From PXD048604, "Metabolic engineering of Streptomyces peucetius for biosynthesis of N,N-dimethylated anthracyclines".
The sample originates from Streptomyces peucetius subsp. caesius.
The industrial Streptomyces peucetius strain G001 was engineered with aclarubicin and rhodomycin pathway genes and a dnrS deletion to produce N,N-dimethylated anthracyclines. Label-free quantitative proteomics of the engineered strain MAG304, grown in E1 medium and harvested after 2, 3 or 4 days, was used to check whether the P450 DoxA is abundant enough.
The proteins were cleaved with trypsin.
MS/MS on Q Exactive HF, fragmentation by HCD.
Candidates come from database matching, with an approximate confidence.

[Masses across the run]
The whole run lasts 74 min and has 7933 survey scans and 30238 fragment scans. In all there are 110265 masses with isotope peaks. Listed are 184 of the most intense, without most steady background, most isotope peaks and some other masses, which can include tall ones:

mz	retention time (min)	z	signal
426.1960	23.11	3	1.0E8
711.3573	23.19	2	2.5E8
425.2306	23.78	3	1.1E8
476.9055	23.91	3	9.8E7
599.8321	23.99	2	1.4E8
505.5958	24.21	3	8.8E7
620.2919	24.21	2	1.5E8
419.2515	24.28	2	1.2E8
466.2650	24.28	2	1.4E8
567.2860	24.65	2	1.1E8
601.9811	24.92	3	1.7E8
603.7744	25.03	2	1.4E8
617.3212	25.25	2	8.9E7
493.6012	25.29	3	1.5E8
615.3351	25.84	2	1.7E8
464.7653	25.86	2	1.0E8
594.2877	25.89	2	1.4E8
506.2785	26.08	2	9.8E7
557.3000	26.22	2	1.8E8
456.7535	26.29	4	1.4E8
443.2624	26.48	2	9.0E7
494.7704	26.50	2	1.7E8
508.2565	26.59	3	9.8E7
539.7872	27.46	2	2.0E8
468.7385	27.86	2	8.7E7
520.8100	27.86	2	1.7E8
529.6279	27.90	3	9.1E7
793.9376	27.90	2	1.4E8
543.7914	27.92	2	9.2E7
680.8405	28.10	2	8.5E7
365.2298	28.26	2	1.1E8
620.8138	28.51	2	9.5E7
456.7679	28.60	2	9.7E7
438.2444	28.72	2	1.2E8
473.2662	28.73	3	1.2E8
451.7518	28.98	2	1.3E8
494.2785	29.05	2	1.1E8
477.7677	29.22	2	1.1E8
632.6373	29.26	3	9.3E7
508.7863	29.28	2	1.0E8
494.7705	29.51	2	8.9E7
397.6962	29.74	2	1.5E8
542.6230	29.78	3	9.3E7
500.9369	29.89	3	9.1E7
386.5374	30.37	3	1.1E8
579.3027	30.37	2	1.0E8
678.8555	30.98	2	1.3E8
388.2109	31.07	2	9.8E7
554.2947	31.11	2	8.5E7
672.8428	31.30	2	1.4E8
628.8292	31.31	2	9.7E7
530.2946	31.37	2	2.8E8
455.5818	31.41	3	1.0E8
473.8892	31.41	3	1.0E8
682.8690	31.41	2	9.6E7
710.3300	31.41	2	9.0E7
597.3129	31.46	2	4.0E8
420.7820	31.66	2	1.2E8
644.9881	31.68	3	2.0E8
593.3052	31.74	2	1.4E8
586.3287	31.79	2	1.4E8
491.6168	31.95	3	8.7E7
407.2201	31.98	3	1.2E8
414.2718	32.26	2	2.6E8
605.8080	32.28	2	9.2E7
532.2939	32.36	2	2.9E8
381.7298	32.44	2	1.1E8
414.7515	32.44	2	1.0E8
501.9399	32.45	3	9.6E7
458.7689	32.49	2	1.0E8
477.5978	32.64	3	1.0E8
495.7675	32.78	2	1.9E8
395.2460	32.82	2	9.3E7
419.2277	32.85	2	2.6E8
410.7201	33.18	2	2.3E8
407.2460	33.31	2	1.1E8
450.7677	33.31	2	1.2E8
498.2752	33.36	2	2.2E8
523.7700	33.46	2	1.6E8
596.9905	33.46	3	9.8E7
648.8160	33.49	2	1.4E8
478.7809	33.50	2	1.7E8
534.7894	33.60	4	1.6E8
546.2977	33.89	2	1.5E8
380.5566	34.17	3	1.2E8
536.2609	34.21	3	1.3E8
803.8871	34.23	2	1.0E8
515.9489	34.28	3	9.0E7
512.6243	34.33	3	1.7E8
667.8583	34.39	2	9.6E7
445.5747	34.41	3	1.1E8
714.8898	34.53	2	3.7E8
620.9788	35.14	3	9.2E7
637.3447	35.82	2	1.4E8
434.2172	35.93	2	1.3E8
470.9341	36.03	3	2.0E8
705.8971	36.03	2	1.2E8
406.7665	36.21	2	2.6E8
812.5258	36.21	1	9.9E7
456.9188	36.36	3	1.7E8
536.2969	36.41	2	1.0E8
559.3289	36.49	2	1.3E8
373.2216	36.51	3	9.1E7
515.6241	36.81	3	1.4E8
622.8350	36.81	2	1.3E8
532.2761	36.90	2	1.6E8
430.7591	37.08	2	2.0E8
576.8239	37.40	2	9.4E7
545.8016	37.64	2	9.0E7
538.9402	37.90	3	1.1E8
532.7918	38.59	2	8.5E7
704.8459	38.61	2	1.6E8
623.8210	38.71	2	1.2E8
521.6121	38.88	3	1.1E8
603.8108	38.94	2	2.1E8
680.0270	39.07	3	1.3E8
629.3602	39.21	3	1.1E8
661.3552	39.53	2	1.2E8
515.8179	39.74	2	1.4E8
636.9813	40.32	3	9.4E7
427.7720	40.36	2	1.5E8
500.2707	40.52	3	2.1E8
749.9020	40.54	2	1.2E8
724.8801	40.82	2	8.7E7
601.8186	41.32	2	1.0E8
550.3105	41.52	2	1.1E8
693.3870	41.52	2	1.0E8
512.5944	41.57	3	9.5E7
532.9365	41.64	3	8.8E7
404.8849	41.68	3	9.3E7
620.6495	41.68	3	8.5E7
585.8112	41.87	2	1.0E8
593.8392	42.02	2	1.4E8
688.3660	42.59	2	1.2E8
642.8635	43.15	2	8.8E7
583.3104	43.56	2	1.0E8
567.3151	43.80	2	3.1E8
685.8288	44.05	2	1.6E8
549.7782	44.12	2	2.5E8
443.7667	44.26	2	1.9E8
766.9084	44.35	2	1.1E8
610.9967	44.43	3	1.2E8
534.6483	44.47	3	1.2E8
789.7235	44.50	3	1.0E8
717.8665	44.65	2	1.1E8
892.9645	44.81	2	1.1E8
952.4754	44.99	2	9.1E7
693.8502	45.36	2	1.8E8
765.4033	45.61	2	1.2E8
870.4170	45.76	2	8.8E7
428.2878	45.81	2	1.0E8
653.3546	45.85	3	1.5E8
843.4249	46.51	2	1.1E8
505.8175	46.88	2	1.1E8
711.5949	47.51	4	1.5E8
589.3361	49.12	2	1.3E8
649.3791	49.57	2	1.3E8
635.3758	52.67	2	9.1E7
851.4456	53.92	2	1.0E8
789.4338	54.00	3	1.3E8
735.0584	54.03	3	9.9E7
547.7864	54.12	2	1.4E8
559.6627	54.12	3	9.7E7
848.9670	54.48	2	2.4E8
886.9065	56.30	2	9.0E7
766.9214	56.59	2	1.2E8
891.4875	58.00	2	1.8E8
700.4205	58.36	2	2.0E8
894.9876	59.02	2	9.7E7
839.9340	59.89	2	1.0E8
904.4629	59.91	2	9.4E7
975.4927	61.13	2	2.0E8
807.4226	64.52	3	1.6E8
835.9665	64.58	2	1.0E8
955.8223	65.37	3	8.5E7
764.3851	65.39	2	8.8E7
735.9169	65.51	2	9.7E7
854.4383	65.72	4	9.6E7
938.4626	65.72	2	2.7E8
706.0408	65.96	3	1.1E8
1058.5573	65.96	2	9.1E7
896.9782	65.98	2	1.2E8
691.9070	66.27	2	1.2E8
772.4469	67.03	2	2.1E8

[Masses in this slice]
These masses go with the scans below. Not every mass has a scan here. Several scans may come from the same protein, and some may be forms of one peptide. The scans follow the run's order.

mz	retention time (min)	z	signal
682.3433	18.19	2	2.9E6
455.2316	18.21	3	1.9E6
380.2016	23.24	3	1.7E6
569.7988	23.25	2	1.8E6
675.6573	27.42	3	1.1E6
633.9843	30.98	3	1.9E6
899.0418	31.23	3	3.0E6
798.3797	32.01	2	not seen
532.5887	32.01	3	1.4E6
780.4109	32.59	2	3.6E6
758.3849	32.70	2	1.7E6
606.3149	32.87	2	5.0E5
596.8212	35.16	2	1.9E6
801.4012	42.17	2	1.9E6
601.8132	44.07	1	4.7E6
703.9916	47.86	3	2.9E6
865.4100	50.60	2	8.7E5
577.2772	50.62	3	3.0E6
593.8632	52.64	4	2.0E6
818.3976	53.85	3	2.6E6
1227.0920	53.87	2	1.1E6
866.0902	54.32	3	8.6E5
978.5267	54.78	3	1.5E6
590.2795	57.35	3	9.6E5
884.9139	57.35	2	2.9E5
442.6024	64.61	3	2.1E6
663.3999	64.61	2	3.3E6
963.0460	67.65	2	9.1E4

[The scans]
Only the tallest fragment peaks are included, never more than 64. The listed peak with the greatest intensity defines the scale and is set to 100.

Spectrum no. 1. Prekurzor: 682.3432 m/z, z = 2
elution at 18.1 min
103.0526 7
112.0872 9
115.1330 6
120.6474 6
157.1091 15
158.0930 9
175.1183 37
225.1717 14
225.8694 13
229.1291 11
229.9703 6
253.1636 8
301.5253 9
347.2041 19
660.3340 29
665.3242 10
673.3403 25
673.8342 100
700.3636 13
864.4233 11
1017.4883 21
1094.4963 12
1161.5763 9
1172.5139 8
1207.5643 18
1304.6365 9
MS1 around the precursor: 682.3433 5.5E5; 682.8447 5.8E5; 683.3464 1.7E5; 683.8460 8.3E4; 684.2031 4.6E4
Match: RLTEAETSETAR
Conf.: 90%
Peak assignments: precursor-NH3^2+ = 673.8342, y1 = 175.1183, precursor-H2O^2+ = 673.3403, b9 = 1017.4883, y3 = 347.2041, y1-H2O = 157.1091, b6 = 700.3636, y10 = 1094.4963, y2-NH3 = 229.1291, immonium R-NH3 = 112.0872, y1-NH3 = 158.0930, b2-NH3 = 253.1636

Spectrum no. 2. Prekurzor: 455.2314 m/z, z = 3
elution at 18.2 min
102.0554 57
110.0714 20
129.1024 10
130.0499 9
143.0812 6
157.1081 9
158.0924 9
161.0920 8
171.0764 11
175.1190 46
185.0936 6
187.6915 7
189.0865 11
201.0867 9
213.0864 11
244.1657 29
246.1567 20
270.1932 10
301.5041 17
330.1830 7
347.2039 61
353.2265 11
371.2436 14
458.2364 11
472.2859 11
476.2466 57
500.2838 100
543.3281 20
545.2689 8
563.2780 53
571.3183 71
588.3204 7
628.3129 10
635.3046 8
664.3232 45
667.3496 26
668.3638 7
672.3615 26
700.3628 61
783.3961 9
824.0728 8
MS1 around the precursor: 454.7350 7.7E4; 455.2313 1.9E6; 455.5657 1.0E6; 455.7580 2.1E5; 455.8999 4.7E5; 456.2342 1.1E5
The same neutral mass as scan 1, at another charge and at about the same time. Shared peaks include that scan's b6, y1 and y3.
Match: RLTEAETSETAR
Conf.: 99%
Peak assignments: b4 = 500.2838, b5 = 571.3183, y3 = 347.2039, b6 = 700.3628, immonium E = 102.0554, y4 = 476.2466, y5 = 563.2780, y1 = 175.1190, y6 = 664.3232, y2 = 246.1567, a5 = 543.3281, b3 = 371.2436, y4-H2O = 458.2364, b3-H2O = 353.2265, internal-TS-H2O = 171.0764, a4 = 472.2859, internal-TS = 189.0865, b2 = 270.1932, y1-H2O = 157.1081, y1-NH3 = 158.0924, b7-H2O = 783.3961, internal-EA = 201.0867, y5-H2O = 545.2689, internal-TS-CO = 161.0920

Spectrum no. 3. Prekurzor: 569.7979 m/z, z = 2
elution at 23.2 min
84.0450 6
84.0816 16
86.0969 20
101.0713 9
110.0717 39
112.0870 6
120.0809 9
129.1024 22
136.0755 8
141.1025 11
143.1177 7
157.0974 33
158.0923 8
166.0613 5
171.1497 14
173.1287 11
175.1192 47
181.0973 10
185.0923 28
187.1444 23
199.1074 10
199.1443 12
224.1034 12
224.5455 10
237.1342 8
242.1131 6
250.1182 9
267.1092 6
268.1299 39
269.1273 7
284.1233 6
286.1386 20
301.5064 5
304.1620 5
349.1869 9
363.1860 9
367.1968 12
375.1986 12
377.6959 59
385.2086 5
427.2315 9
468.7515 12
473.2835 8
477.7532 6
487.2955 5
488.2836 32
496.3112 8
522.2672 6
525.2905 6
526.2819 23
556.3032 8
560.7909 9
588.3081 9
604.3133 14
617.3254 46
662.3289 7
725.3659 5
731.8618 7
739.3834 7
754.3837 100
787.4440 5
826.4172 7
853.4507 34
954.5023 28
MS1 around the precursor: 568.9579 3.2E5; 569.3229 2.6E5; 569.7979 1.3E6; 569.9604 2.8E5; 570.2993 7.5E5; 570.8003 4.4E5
Match: SPTVHELAER
Conf.: 99%
Peak assignments: y6 = 754.3837, y6^2+ = 377.6959, y1 = 175.1192, y5 = 617.3254, b3-H2O = 268.1299, immonium H = 110.0717, y7 = 853.4507, a2 = 157.0974, y4 = 488.2836, b2 = 185.0923, y8 = 954.5023, y9^2+ = 526.2819, immonium L/I = 86.0969, b3 = 286.1386, b4-H2O = 367.1968, y8-H2O^2+ = 468.7515, y3 = 375.1986, internal-PT-H2O = 181.0973, internal-PT = 199.1074, y7^2+ = 427.2315, precursor-H2O^2+ = 560.7909, y1-NH3 = 158.0923, internal-VH = 237.1342, internal-HE = 267.1092, y8^2+ = 477.7532, b5 = 522.2672, immonium E-H2O = 84.0450, immonium R-NH3 = 112.0870, y2 = 304.1620, b4 = 385.2086

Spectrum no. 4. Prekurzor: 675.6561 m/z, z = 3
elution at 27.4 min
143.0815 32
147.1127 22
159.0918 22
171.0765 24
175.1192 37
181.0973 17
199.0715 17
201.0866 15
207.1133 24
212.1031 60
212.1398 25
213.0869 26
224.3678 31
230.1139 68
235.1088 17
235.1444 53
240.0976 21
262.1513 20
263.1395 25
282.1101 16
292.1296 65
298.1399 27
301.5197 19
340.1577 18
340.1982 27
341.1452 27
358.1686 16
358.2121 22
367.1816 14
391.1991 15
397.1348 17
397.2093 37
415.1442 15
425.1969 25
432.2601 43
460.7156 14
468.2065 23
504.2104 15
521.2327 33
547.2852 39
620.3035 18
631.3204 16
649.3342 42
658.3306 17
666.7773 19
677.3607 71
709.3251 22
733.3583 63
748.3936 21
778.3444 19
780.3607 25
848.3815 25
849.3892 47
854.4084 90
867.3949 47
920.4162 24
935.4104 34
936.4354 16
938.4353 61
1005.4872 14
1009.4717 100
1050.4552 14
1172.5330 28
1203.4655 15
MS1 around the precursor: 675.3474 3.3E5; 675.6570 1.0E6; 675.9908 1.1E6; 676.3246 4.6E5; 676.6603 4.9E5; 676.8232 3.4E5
Match: not identified

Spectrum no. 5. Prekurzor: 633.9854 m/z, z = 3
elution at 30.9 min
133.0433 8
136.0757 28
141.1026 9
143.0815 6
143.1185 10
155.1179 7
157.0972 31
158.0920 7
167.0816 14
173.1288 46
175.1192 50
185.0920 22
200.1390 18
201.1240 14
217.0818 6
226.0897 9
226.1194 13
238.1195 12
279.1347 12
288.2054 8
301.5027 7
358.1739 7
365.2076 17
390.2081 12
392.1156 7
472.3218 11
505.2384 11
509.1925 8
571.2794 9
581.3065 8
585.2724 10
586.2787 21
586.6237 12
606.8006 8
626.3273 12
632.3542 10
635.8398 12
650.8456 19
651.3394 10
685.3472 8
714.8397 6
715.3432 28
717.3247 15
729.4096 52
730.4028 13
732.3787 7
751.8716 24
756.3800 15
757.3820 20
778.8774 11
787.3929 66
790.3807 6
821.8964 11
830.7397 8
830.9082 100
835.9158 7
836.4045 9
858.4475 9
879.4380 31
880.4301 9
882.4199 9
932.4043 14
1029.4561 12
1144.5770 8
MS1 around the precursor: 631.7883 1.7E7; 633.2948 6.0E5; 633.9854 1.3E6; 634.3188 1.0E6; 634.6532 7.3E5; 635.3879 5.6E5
Match: AAPSASDRTGQEPC(cam)AILR
Conf.: 99%
Peak assignments: y15^2+ = 830.9082, y14^2+ = 787.3929, y6 = 729.4096, y1 = 175.1192, internal-PS-CO = 157.0972, y16^2+ = 879.4380, y13^2+ = 751.8716, internal-PS = 185.0920, b12^2+ = 586.2787, y11^2+ = 650.8456, y6^2+ = 365.2076, internal-PS-H2O = 167.0816, y16^3+ = 586.6237, y14-NH3^2+ = 778.8774, y15-H2O^2+ = 821.8964, y4 = 472.3218, y5 = 632.3542, y7 = 858.4475, y2 = 288.2054, immonium C(cam) = 133.0433, y10 = 1144.5770, y1-NH3 = 158.0920, b2 = 143.0815

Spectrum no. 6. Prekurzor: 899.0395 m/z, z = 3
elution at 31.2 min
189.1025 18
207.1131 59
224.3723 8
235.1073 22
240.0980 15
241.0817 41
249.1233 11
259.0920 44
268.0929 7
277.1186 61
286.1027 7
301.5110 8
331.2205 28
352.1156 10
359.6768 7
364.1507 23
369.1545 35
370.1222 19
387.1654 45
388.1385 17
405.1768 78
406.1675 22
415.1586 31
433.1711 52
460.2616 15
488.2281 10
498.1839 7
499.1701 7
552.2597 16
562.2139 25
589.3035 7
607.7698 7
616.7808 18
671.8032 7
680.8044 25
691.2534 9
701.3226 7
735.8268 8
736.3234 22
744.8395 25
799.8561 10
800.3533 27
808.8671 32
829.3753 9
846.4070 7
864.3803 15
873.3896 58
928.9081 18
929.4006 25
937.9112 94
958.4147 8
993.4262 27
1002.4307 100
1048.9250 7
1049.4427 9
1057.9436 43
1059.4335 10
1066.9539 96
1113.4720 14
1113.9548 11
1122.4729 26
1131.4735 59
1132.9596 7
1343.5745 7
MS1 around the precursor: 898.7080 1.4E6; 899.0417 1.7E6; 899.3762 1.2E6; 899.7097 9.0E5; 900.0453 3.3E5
Match: no peptide assigned

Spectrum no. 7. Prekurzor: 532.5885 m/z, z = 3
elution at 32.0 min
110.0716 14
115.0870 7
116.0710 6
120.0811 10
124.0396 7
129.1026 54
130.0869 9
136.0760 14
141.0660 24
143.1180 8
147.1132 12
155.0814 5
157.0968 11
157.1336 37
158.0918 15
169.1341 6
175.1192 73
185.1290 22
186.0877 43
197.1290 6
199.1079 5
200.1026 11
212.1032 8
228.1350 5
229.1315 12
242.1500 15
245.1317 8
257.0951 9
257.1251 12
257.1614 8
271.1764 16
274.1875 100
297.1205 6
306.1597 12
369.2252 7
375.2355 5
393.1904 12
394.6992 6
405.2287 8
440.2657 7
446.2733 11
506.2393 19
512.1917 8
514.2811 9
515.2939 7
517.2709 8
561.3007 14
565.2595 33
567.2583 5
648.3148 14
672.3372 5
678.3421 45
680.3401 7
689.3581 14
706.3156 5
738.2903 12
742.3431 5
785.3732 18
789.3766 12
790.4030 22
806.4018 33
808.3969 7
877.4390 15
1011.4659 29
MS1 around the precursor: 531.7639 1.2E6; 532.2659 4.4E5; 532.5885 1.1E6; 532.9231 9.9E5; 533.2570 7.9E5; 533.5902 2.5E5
Match: LAGVEDPEHMQDVR
Conf.: 99%
Peak assignments: y2 = 274.1875, y1 = 175.1192, a2 = 157.1336, y8 = 1011.4659, b2 = 185.1290, y8^2+ = 506.2393, y6 = 785.3732, b3 = 242.1500, y1-NH3 = 158.0918, immonium H = 110.0716, y5 = 648.3148, internal-PEHMQD = 738.2903, y6^2+ = 393.1904, y2-NH3 = 257.1614, y4 = 517.2709, internal-HMQD = 512.1917, internal-AGV = 228.1350, y12^2+ = 706.3156

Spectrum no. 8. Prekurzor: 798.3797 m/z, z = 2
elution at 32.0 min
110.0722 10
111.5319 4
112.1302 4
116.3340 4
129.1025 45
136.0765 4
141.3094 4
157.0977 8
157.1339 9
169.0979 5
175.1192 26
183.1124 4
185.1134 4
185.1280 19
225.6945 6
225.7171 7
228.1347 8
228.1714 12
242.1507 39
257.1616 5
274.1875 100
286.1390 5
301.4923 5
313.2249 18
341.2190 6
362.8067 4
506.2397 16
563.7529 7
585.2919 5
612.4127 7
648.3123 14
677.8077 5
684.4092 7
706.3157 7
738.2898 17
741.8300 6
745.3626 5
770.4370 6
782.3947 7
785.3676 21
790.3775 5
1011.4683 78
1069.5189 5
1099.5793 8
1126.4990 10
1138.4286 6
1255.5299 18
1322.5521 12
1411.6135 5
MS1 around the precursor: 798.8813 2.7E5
Same neutral mass as scan 7, in a different charge state and at about the same time. The peaks in common include that scan's b3, y1, y2, y5, y6, y8, y8^2+ and y12^2+.
Match: LAGVEDPEHMQDVR
Conf.: 99%
Peak assignments: y2 = 274.1875, y8 = 1011.4683, internal-GV-CO = 129.1025, b3 = 242.1507, y1 = 175.1192, y6 = 785.3676, b2 = 185.1280, y10 = 1255.5299, a4 = 313.2249, internal-PEHMQD = 738.2898, y8^2+ = 506.2397, y5 = 648.3123, b12 = 1322.5521, immonium H = 110.0722, y9 = 1126.4990, a2 = 157.1339, internal-GV = 157.0977, internal-AGV = 228.1347, y9^2+ = 563.7529, y12^2+ = 706.3157, y13^2+ = 741.8300, b4 = 341.2190, y12 = 1411.6135, y11^2+ = 677.8077, b6 = 585.2919, internal-GVE = 286.1390, y2-NH3 = 257.1616

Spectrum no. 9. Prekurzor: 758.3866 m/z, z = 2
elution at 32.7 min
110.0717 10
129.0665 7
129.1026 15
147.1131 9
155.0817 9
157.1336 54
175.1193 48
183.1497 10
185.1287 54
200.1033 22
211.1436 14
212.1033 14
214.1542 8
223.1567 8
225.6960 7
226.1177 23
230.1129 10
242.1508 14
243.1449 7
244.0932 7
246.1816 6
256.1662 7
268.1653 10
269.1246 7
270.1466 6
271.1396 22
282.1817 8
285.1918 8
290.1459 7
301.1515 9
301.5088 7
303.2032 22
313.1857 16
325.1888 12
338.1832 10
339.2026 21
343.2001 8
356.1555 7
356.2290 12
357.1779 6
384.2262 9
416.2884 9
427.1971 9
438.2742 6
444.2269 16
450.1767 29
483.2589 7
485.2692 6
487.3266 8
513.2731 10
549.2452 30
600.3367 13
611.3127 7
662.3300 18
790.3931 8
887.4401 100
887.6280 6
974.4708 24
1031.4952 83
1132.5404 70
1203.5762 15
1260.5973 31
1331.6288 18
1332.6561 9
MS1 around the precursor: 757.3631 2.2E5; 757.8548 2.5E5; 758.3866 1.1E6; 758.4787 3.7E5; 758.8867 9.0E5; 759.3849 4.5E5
Match: ALAGATGTPQVVC(cam)DR
Conf.: 99%
Peak assignments: y9 = 1031.4952, y10 = 1132.5404, a2 = 157.1336, b2 = 185.1287, y1 = 175.1193, y12 = 1260.5973, y4 = 549.2452, y3 = 450.1767, y8 = 974.4708, internal-PQ = 226.1177, internal-AGA = 200.1033, y13 = 1331.6288, b4 = 313.1857, y11 = 1203.5762, internal-LAG = 242.1508, internal-GAT-H2O = 212.1033, internal-PQV = 325.1888, a5 = 356.2290, internal-GAT = 230.1129, internal-AGAT = 301.1515, b5 = 384.2262, a4 = 285.1918, b3 = 256.1662, internal-AG = 129.0665, y2 = 290.1459, internal-TGTP = 357.1779, b6 = 485.2692

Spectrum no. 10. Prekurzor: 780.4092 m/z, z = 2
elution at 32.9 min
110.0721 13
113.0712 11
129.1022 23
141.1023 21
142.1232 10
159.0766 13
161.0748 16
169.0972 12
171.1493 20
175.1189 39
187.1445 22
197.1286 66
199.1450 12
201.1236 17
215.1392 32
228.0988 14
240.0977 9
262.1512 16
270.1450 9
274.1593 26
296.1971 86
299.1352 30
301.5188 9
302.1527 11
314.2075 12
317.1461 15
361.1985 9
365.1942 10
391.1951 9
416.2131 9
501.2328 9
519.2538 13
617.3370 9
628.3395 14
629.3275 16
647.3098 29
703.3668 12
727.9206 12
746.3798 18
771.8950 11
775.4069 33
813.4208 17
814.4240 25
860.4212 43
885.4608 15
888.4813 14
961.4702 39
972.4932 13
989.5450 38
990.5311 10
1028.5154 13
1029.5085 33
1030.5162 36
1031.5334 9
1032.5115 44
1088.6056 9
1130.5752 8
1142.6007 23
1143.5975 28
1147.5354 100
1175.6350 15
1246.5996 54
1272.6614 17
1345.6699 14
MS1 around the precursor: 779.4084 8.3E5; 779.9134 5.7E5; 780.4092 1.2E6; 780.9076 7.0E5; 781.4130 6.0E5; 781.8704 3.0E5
Match: LTVVDATNVQQESR
Conf.: 99%
Peak assignments: y10 = 1147.5354, b3-H2O = 296.1971, b2-H2O = 197.1286, y11 = 1246.5996, y9 = 1032.5115, y7 = 860.4212, y8 = 961.4702, y1 = 175.1189, b2 = 215.1392, y5 = 647.3098, b8 = 814.4240, a2 = 187.1445, internal-VV-CO = 171.1493, y6 = 746.3798, internal-TV = 201.1236, y2 = 262.1512, y12 = 1345.6699, y4 = 519.2538, b3 = 314.2075, internal-VV = 199.1450, precursor-NH3^2+ = 771.8950, y3 = 391.1951

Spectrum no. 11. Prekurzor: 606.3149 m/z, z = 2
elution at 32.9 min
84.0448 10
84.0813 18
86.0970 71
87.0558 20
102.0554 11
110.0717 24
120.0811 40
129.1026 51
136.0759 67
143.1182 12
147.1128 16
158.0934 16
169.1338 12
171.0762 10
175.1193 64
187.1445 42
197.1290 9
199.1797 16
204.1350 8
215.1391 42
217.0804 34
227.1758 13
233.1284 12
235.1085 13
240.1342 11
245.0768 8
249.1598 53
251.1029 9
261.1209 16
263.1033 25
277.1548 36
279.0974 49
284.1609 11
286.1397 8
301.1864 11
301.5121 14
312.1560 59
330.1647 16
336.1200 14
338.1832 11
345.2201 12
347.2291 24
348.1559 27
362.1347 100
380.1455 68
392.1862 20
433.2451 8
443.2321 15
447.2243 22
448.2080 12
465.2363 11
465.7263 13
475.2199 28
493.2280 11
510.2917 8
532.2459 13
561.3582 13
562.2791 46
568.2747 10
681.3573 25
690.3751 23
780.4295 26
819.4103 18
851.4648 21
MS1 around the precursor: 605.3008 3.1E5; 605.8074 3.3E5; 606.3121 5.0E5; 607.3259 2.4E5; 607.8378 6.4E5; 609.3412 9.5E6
Match: not identified

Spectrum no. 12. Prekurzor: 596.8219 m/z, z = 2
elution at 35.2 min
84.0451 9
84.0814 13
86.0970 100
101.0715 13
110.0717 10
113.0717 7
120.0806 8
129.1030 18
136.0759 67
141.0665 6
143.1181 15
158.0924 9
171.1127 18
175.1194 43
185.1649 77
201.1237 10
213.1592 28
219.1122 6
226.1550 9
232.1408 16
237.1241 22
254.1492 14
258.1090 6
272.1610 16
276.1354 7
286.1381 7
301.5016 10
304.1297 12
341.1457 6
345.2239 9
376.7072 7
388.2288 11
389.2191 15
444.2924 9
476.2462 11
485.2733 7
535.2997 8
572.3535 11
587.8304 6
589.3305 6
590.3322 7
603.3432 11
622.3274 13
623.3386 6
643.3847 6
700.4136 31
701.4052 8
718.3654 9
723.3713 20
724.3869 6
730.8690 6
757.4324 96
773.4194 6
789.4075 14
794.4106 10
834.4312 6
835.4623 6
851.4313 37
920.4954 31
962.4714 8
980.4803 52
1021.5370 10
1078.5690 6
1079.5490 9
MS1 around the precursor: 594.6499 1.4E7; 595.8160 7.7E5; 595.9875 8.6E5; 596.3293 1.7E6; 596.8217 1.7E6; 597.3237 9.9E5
Match: LVEGATSFGGVR
Conf.: 99%
Peak assignments: immonium L/I = 86.0970, a2 = 185.1649, y10 = 980.4803, y1 = 175.1194, y9 = 851.4313, b2 = 213.1592, y7 = 723.3713, y6 = 622.3274, y4 = 388.2288, y8 = 794.4106, y11 = 1079.5490, y1-NH3 = 158.0924, immonium E-H2O = 84.0451, y5 = 535.2997, y10-H2O = 962.4714, immonium F = 120.0806, internal-VEG = 286.1381, internal-EGA = 258.1090

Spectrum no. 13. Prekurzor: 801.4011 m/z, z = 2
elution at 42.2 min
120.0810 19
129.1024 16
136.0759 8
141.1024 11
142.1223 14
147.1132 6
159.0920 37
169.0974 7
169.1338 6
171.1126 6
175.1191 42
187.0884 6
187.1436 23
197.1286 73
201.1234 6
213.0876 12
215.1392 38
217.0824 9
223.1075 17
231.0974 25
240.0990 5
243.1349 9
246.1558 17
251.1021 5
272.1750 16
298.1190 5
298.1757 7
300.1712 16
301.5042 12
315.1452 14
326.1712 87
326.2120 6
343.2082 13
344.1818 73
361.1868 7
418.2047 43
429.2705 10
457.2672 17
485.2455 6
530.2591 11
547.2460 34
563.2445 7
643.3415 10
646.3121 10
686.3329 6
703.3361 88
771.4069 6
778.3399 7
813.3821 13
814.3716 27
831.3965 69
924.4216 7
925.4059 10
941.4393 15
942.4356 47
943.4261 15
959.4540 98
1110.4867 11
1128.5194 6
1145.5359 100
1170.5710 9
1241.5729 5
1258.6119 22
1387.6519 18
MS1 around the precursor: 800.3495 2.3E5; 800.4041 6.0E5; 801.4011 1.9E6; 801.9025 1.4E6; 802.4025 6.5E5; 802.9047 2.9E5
Match: ITELWQQGVEGGER
Conf.: 99%
Peak assignments: y10 = 1145.5359, y9 = 959.4540, y7 = 703.3361, b3-H2O = 326.1712, b3 = 344.1818, b2-H2O = 197.1286, y8 = 831.3965, y9-NH3 = 942.4356, y4 = 418.2047, y1 = 175.1191, b2 = 215.1392, immonium W = 159.0920, y5 = 547.2460, y8-NH3 = 814.3716, internal-TE = 231.0974, a2 = 187.1436, y11 = 1258.6119, y12 = 1387.6519, b4 = 457.2672, internal-LW-CO = 272.1750, internal-LW = 300.1712, y9-H2O = 941.4393, internal-WQ = 315.1452, y8-H2O = 813.3821, internal-TE-H2O = 213.0876, internal-TELW = 530.2591, b5 = 643.3415, y6 = 646.3121, a4 = 429.2705, internal-EL = 243.1349, y3 = 361.1868, y10-NH3 = 1128.5194, b6 = 771.4069

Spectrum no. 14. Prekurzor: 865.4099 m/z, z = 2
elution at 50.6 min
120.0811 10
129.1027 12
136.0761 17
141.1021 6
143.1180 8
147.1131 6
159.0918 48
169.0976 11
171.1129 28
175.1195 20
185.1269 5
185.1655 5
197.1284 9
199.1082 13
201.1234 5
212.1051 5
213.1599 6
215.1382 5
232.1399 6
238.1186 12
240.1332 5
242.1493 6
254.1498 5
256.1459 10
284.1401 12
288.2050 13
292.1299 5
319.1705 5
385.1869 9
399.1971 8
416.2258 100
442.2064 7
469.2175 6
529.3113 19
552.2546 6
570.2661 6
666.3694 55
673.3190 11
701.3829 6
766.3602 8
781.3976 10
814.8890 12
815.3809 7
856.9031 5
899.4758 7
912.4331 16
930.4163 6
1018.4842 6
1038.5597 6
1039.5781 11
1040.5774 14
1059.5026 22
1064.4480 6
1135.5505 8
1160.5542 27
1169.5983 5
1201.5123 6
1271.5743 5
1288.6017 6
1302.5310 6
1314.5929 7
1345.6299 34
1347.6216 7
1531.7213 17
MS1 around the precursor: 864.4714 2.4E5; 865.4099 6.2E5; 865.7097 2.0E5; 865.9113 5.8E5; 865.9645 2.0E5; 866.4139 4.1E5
Match: TPWGQTFMDHLPSGR
Conf.: 99%
Peak assignments: y4 = 416.2258, y6 = 666.3694, immonium W = 159.0918, y12 = 1345.6299, a2 = 171.1129, y10 = 1160.5542, y9 = 1059.5026, y1 = 175.1195, y5 = 529.3113, y13 = 1531.7213, y8 = 912.4331, b2 = 199.1082, internal-PW = 284.1401, y14^2+ = 814.8890, y12^2+ = 673.3190, internal-PW-CO = 256.1459, y7 = 781.3976, immonium F = 120.0811, b3 = 385.1869, y13^2+ = 766.3602, y4-NH3 = 399.1971, b11 = 1314.5929, b4 = 442.2064, b10 = 1201.5123, internal-PWGQ = 469.2175, b5 = 570.2661, b5-H2O = 552.2546, b9 = 1064.4480, y2 = 232.1399, y11 = 1288.6017, precursor-NH3^2+ = 856.9031, y3 = 319.1705, y11-NH3 = 1271.5743

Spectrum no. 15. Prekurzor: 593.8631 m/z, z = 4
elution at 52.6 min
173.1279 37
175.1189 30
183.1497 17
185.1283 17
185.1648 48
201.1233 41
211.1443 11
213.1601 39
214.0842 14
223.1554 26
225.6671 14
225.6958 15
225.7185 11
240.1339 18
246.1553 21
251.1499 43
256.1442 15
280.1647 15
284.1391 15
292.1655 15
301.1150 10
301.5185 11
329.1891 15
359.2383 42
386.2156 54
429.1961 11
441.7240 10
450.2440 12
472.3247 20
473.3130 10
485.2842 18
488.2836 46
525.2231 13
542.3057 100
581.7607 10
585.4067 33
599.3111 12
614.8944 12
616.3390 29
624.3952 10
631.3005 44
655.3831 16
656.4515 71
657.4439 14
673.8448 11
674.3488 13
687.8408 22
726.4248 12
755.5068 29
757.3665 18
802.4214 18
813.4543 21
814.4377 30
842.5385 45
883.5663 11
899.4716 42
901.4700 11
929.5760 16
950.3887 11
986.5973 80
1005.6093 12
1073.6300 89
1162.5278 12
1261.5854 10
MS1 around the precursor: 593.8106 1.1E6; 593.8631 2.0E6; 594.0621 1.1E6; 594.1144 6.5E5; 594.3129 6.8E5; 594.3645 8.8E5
Match: unknown
A peptide near this m/z would explain some peaks: IVVTEMEHHANLVPWQELAR/4 at m/z 593.81, with y1 = 175.1189, b2 = 213.1601, y2 = 246.1553, y3 = 359.2383, y4 = 488.2836, y5 = 616.3390, y6 = 802.4214, y7 = 899.4716

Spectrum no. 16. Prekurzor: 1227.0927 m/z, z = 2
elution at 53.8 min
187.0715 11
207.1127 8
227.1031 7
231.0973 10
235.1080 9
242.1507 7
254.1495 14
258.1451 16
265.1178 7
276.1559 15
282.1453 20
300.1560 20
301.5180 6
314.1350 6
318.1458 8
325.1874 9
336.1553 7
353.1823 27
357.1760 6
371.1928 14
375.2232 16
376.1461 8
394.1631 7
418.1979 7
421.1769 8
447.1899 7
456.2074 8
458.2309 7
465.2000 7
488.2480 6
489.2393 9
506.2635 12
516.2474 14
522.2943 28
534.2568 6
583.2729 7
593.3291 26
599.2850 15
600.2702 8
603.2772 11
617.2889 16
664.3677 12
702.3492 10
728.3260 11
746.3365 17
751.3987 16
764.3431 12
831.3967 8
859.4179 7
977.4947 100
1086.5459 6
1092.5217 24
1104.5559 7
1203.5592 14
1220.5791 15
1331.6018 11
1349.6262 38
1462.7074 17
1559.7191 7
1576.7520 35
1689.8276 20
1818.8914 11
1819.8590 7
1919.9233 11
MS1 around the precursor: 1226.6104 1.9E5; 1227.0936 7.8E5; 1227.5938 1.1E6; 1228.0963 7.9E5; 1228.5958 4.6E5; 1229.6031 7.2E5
Match: EGIAYTEINIEQDPESAAFVEK
Conf.: 99%
Peak assignments: y9 = 977.4947, y12 = 1349.6262, y14 = 1576.7520, y4 = 522.2943, b4-H2O = 353.1823, y5 = 593.3291, y10 = 1092.5217, y15 = 1689.8276, b3-H2O = 282.1453, b3 = 300.1560, b7-H2O = 746.3365, y13 = 1462.7074, y2-H2O = 258.1451, y3 = 375.2232, y7 = 751.3987, b6-H2O = 617.2889, y11 = 1220.5791, y2 = 276.1559, b5-H2O = 516.2474, b4 = 371.1928, y11-NH3 = 1203.5592, b7 = 764.3431, y6 = 664.3677, a5 = 506.2635, internal-PESAAF = 603.2772, b2 = 187.0715, y12-H2O = 1331.6018, y16 = 1818.8914, y17 = 1919.9233, internal-TE = 231.0973, internal-AY = 235.1080, internal-AYT-H2O = 318.1458, internal-AY-CO = 207.1127, internal-PESAA = 456.2074, internal-PE = 227.1031, internal-YTE = 394.1631, b8-H2O = 859.4179, b10 = 1104.5559, y14-NH3 = 1559.7191, internal-YT = 265.1178, internal-GIA = 242.1507, internal-AYTE = 465.2000, internal-AYT = 336.1553, b10-H2O = 1086.5459, b5 = 534.2568, internal-PES = 314.1350, internal-EIN = 357.1760

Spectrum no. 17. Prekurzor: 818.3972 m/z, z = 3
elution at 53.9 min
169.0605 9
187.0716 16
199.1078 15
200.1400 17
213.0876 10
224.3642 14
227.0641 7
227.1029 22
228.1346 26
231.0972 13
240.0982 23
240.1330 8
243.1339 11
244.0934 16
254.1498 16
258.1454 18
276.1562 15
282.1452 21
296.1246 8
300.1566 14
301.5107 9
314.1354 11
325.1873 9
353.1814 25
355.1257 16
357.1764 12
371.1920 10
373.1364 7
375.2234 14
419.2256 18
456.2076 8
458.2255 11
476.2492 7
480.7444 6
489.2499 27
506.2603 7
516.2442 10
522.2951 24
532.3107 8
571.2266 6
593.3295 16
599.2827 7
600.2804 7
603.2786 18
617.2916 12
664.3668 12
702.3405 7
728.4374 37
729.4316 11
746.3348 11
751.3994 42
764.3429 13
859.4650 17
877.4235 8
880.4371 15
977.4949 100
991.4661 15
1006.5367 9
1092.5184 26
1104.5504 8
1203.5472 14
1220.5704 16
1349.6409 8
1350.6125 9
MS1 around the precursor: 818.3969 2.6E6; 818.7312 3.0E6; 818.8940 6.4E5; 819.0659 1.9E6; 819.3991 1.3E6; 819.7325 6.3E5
The same neutral mass as scan 16, in a different charge state and at about the same time. The peaks in common include that scan's y4, y5, y6, y7, y9, y10, y11 and y12.
Match: EGIAYTEINIEQDPESAAFVEK
Conf.: 99%
Peak assignments: y9 = 977.4949, y7 = 751.3994, y9^2+ = 489.2499, internal-IN = 228.1346, y10 = 1092.5184, b4-H2O = 353.1814, y4 = 522.2951, internal-PE = 227.1029, b3-H2O = 282.1452, y2-H2O = 258.1454, internal-PESAAF = 603.2786, internal-IN-CO = 200.1400, y5 = 593.3295, b2 = 187.0716, internal-QD = 244.0934, y11 = 1220.5704, internal-EQD-H2O = 355.1257, b9 = 991.4661, y8 = 880.4371, y2 = 276.1562, internal-PE-CO = 199.1078, b3 = 300.1566, y11-NH3 = 1203.5472, y3 = 375.2234, b7 = 764.3429, internal-TE = 231.0972, b6-H2O = 617.2916, y6 = 664.3668, internal-EIN = 357.1764, internal-TEIN = 458.2255, b7-H2O = 746.3348, internal-PES = 314.1354, internal-EI = 243.1339, b4 = 371.1920, internal-DP = 213.0876, b5-H2O = 516.2442, b2-H2O = 169.0605, b8 = 877.4235, y12 = 1349.6409, internal-PESAA = 456.2076, b10 = 1104.5504, internal-PES-H2O = 296.1246, internal-EQD = 373.1364, y9-NH3^2+ = 480.7444

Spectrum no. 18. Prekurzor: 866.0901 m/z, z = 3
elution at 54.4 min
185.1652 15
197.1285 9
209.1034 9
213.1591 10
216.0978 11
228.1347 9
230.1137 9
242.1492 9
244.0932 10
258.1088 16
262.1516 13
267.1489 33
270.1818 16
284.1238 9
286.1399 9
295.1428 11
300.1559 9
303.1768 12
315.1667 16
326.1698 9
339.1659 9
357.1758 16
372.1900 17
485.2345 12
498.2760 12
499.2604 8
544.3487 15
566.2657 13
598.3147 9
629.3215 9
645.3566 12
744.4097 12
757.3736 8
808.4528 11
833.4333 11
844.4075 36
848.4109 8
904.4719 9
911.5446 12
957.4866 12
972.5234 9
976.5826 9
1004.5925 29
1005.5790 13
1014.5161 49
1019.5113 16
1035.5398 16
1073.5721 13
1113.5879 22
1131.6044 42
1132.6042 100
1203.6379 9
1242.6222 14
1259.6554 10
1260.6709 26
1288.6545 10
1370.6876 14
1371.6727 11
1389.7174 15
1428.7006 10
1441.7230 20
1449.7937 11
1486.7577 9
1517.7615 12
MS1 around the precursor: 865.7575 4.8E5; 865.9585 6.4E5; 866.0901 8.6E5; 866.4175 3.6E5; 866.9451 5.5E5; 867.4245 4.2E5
Match: FFGNMTQSQIAQEVGISQMHVSR as its M+1 isotope
Conf.: 98%
Peak assignments: y9 = 1014.5161, y7 = 844.4075, a2 = 267.1489, y10 = 1113.5879, y13 = 1441.7230, y5^2+ = 315.1667, internal-VGI = 270.1818, internal-QEV = 357.1758, y11 = 1242.6222, y12 = 1370.6876, y2 = 262.1516, y4 = 498.2760, y8 = 957.4866, y15-NH3^2+ = 833.4333, b2 = 295.1428, y5 = 629.3215, internal-QEV-H2O = 339.1659, internal-EVG = 286.1399, y6 = 757.3736

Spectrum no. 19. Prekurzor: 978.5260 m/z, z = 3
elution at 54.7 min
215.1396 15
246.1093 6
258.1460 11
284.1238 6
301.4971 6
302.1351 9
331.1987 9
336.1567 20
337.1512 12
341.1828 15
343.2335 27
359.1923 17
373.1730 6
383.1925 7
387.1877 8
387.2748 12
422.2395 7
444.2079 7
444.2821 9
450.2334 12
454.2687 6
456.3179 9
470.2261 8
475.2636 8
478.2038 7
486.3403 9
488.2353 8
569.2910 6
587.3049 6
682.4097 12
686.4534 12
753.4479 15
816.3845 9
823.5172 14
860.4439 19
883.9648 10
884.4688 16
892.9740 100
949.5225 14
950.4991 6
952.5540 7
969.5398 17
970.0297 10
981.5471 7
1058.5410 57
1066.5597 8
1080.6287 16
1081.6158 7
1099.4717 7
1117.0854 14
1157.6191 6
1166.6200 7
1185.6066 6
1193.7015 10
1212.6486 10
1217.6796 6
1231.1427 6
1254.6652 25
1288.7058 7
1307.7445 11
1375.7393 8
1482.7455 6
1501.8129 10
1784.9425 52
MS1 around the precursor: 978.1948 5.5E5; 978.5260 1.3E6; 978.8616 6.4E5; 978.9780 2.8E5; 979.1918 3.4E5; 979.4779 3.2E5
Match: none found
A peptide near this m/z would explain some peaks: SDVATDNPVPTPPFWGTR/2 at m/z 978.98, with b3 = 302.1351, b4 = 373.1730, y7 = 860.4439, y9 = 1058.5410, y11 = 1254.6652

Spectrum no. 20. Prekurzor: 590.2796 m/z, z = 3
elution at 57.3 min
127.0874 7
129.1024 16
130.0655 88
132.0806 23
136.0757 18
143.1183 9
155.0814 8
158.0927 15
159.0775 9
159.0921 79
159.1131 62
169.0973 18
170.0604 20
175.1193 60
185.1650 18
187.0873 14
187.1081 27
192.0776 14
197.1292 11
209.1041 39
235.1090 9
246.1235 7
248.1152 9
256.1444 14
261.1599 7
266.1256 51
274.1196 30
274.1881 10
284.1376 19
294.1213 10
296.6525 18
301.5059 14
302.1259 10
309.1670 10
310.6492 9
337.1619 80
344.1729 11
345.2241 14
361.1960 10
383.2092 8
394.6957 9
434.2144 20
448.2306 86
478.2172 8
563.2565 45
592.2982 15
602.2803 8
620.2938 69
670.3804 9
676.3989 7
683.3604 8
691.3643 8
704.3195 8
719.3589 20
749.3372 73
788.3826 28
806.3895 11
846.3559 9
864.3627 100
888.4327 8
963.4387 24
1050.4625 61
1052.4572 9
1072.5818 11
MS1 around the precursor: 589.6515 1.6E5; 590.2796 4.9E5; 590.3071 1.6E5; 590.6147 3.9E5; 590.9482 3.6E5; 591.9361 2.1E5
Match: AHGAPWVSVDWDSWR
Conf.: 99%
Peak assignments: y6 = 864.3627, y3 = 448.2306, b4 = 337.1619, immonium W = 159.0921, y5 = 749.3372, b6 = 620.2938, internal-VS-CO = 159.1131, y8 = 1050.4625, y1 = 175.1193, b3 = 266.1256, y4 = 563.2565, b2 = 209.1041, internal-SW = 274.1196, b8-H2O = 788.3826, internal-VS = 187.1081, y7 = 963.4387, b5 = 434.2144, b7 = 719.3589, internal-PW = 284.1376, internal-AP = 169.0973, a6 = 592.2982, y1-NH3 = 158.0927, internal-PW-CO = 256.1444, b8 = 806.3895, y2-NH3 = 344.1729, y2 = 361.1960, a4 = 309.1670, b8-H2O^2+ = 394.6957, b3-H2O = 248.1152, y6-H2O = 846.3559, b6^2+ = 310.6492, internal-PWV = 383.2092, a7 = 691.3643, b6-H2O = 602.2803, internal-SW-CO = 246.1235

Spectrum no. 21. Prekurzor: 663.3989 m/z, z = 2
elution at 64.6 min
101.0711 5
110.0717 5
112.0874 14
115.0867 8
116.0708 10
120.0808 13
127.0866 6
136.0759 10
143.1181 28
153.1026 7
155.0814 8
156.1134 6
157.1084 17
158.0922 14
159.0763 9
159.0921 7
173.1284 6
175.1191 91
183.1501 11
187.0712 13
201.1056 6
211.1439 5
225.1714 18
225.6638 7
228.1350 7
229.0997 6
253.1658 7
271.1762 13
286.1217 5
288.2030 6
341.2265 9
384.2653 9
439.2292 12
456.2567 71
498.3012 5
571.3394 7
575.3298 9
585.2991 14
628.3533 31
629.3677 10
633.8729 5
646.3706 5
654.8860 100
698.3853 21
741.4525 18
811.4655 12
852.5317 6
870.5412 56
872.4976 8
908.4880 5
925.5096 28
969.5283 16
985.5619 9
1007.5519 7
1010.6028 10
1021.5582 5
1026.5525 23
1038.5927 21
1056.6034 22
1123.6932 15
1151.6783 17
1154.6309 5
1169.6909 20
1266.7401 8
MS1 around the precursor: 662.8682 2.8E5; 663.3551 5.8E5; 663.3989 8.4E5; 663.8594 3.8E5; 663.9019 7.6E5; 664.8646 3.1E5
Match: RLADELLNLLR
Conf.: 99%
Peak assignments: precursor-NH3^2+ = 654.8860, y1 = 175.1191, b4 = 456.2567, y7 = 870.5412, b8 = 925.5096, y9 = 1056.6034, b9 = 1038.5927, b6 = 698.3853, y10 = 1169.6909, y1-H2O = 157.1084, b10 = 1151.6783, y1-NH3 = 158.0922, immonium R-NH3 = 112.0874, b5 = 585.2991, internal-AD = 187.0712, y2-NH3 = 271.1762, b4-NH3 = 439.2292, b7 = 811.4655, a9 = 1010.6028, b3 = 341.2265, y8 = 985.5619, internal-AD-CO = 159.0763, b2-NH3 = 253.1658, internal-LN = 228.1350, y7-H2O = 852.5317, y2 = 288.2030, b8-NH3 = 908.4880, b9-NH3 = 1021.5582, y4-NH3 = 498.3012

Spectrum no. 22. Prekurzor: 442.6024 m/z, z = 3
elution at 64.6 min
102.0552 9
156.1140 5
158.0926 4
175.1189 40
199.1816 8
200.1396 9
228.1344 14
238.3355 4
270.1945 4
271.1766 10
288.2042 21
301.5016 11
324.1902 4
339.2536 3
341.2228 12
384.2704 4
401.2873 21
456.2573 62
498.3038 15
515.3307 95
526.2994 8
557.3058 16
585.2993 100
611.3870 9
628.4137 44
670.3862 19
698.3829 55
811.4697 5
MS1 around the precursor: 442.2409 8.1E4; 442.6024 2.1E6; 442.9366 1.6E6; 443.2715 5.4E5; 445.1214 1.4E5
Same neutral mass as scan 21, at another charge and at about the same time. Recurring here: that scan's b4, b5, b6, b7, y1 and y2.
Match: RLADELLNLLR
Conf.: 99%
Peak assignments: b5 = 585.2993, y4 = 515.3307, b4 = 456.2573, b6 = 698.3829, y5 = 628.4137, y1 = 175.1189, y2 = 288.2042, y3 = 401.2873, a6 = 670.3862, a5 = 557.3058, y4-NH3 = 498.3038, internal-LN = 228.1344, y2-NH3 = 271.1766, internal-LN-CO = 200.1396, immonium E = 102.0552, y5-NH3 = 611.3870, b7 = 811.4697, b2 = 270.1945, y1-NH3 = 158.0926

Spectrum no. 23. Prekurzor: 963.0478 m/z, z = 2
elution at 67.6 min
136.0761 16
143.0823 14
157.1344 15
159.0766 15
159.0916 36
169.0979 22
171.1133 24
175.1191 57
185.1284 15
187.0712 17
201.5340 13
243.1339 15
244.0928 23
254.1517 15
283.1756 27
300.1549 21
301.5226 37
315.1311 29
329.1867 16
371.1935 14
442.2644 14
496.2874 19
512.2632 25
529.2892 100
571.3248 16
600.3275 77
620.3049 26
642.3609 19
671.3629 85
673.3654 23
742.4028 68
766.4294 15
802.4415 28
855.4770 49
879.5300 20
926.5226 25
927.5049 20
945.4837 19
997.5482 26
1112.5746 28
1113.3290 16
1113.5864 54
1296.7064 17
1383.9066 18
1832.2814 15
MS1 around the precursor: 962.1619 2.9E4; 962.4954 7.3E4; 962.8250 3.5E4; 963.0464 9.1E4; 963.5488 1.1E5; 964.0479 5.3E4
Match: unidentified
A peptide near this m/z would explain some peaks: AVIGTFAAATQQDAQDAIDAALAAAPAWR/3 at m/z 962.16, with b2 = 171.1133, y1 = 175.1191, b5 = 442.2644, y4 = 529.2892, y5 = 600.3275, y6 = 671.3629, y7 = 742.4028, b9 = 802.4415, y9 = 926.5226, y13 = 1296.7064

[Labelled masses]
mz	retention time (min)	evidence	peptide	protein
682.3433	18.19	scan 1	RLTEAETSETAR	-
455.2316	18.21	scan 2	RLTEAETSETAR	-
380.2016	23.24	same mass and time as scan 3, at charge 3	SPTVHELAER	RNA polymerase sigma factor SigF (A0ABY6IID1)
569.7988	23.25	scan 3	SPTVHELAER	RNA polymerase sigma factor SigF (A0ABY6IID1)
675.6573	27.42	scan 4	unknown	-
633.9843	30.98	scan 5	AAPSASDRTGQEPC(cam)AILR	-
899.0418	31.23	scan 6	unknown	-
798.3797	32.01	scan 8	LAGVEDPEHMQDVR	-
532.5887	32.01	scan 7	LAGVEDPEHMQDVR	-
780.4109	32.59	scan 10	LTVVDATNVQQESR	-
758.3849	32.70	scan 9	ALAGATGTPQVVC(cam)DR	-
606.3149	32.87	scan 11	unknown	-
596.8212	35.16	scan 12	LVEGATSFGGVR	-
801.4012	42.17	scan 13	ITELWQQGVEGGER	-
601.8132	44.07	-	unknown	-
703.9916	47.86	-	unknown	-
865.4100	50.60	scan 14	TPWGQTFMDHLPSGR	-
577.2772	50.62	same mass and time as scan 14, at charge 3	TPWGQTFMDHLPSGR	-
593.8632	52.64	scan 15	unknown	-
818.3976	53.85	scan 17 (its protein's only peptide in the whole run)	EGIAYTEINIEQDPESAAFVEK	Mycoredoxin (A0ABY6IB92) (rests on one peptide)
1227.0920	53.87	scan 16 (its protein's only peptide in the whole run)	EGIAYTEINIEQDPESAAFVEK	Mycoredoxin (A0ABY6IB92) (rests on one peptide)
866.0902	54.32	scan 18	FFGNMTQSQIAQEVGISQMHVSR as its M+1 isotope	RNA polymerase sigma factor SigF (A0ABY6IID1)
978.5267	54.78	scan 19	unknown	-
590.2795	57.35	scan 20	AHGAPWVSVDWDSWR	-
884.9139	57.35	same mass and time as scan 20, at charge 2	AHGAPWVSVDWDSWR	-
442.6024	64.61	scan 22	RLADELLNLLR	-
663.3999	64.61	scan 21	RLADELLNLLR	-
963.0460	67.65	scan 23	unknown	-

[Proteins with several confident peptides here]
- Scans 3 and 18: 2 peptides of RNA polymerase sigma factor SigF (OGH68_24525, A0ABY6IID1). These scans cover residues 182-191 and 265-287 of its 304 residues.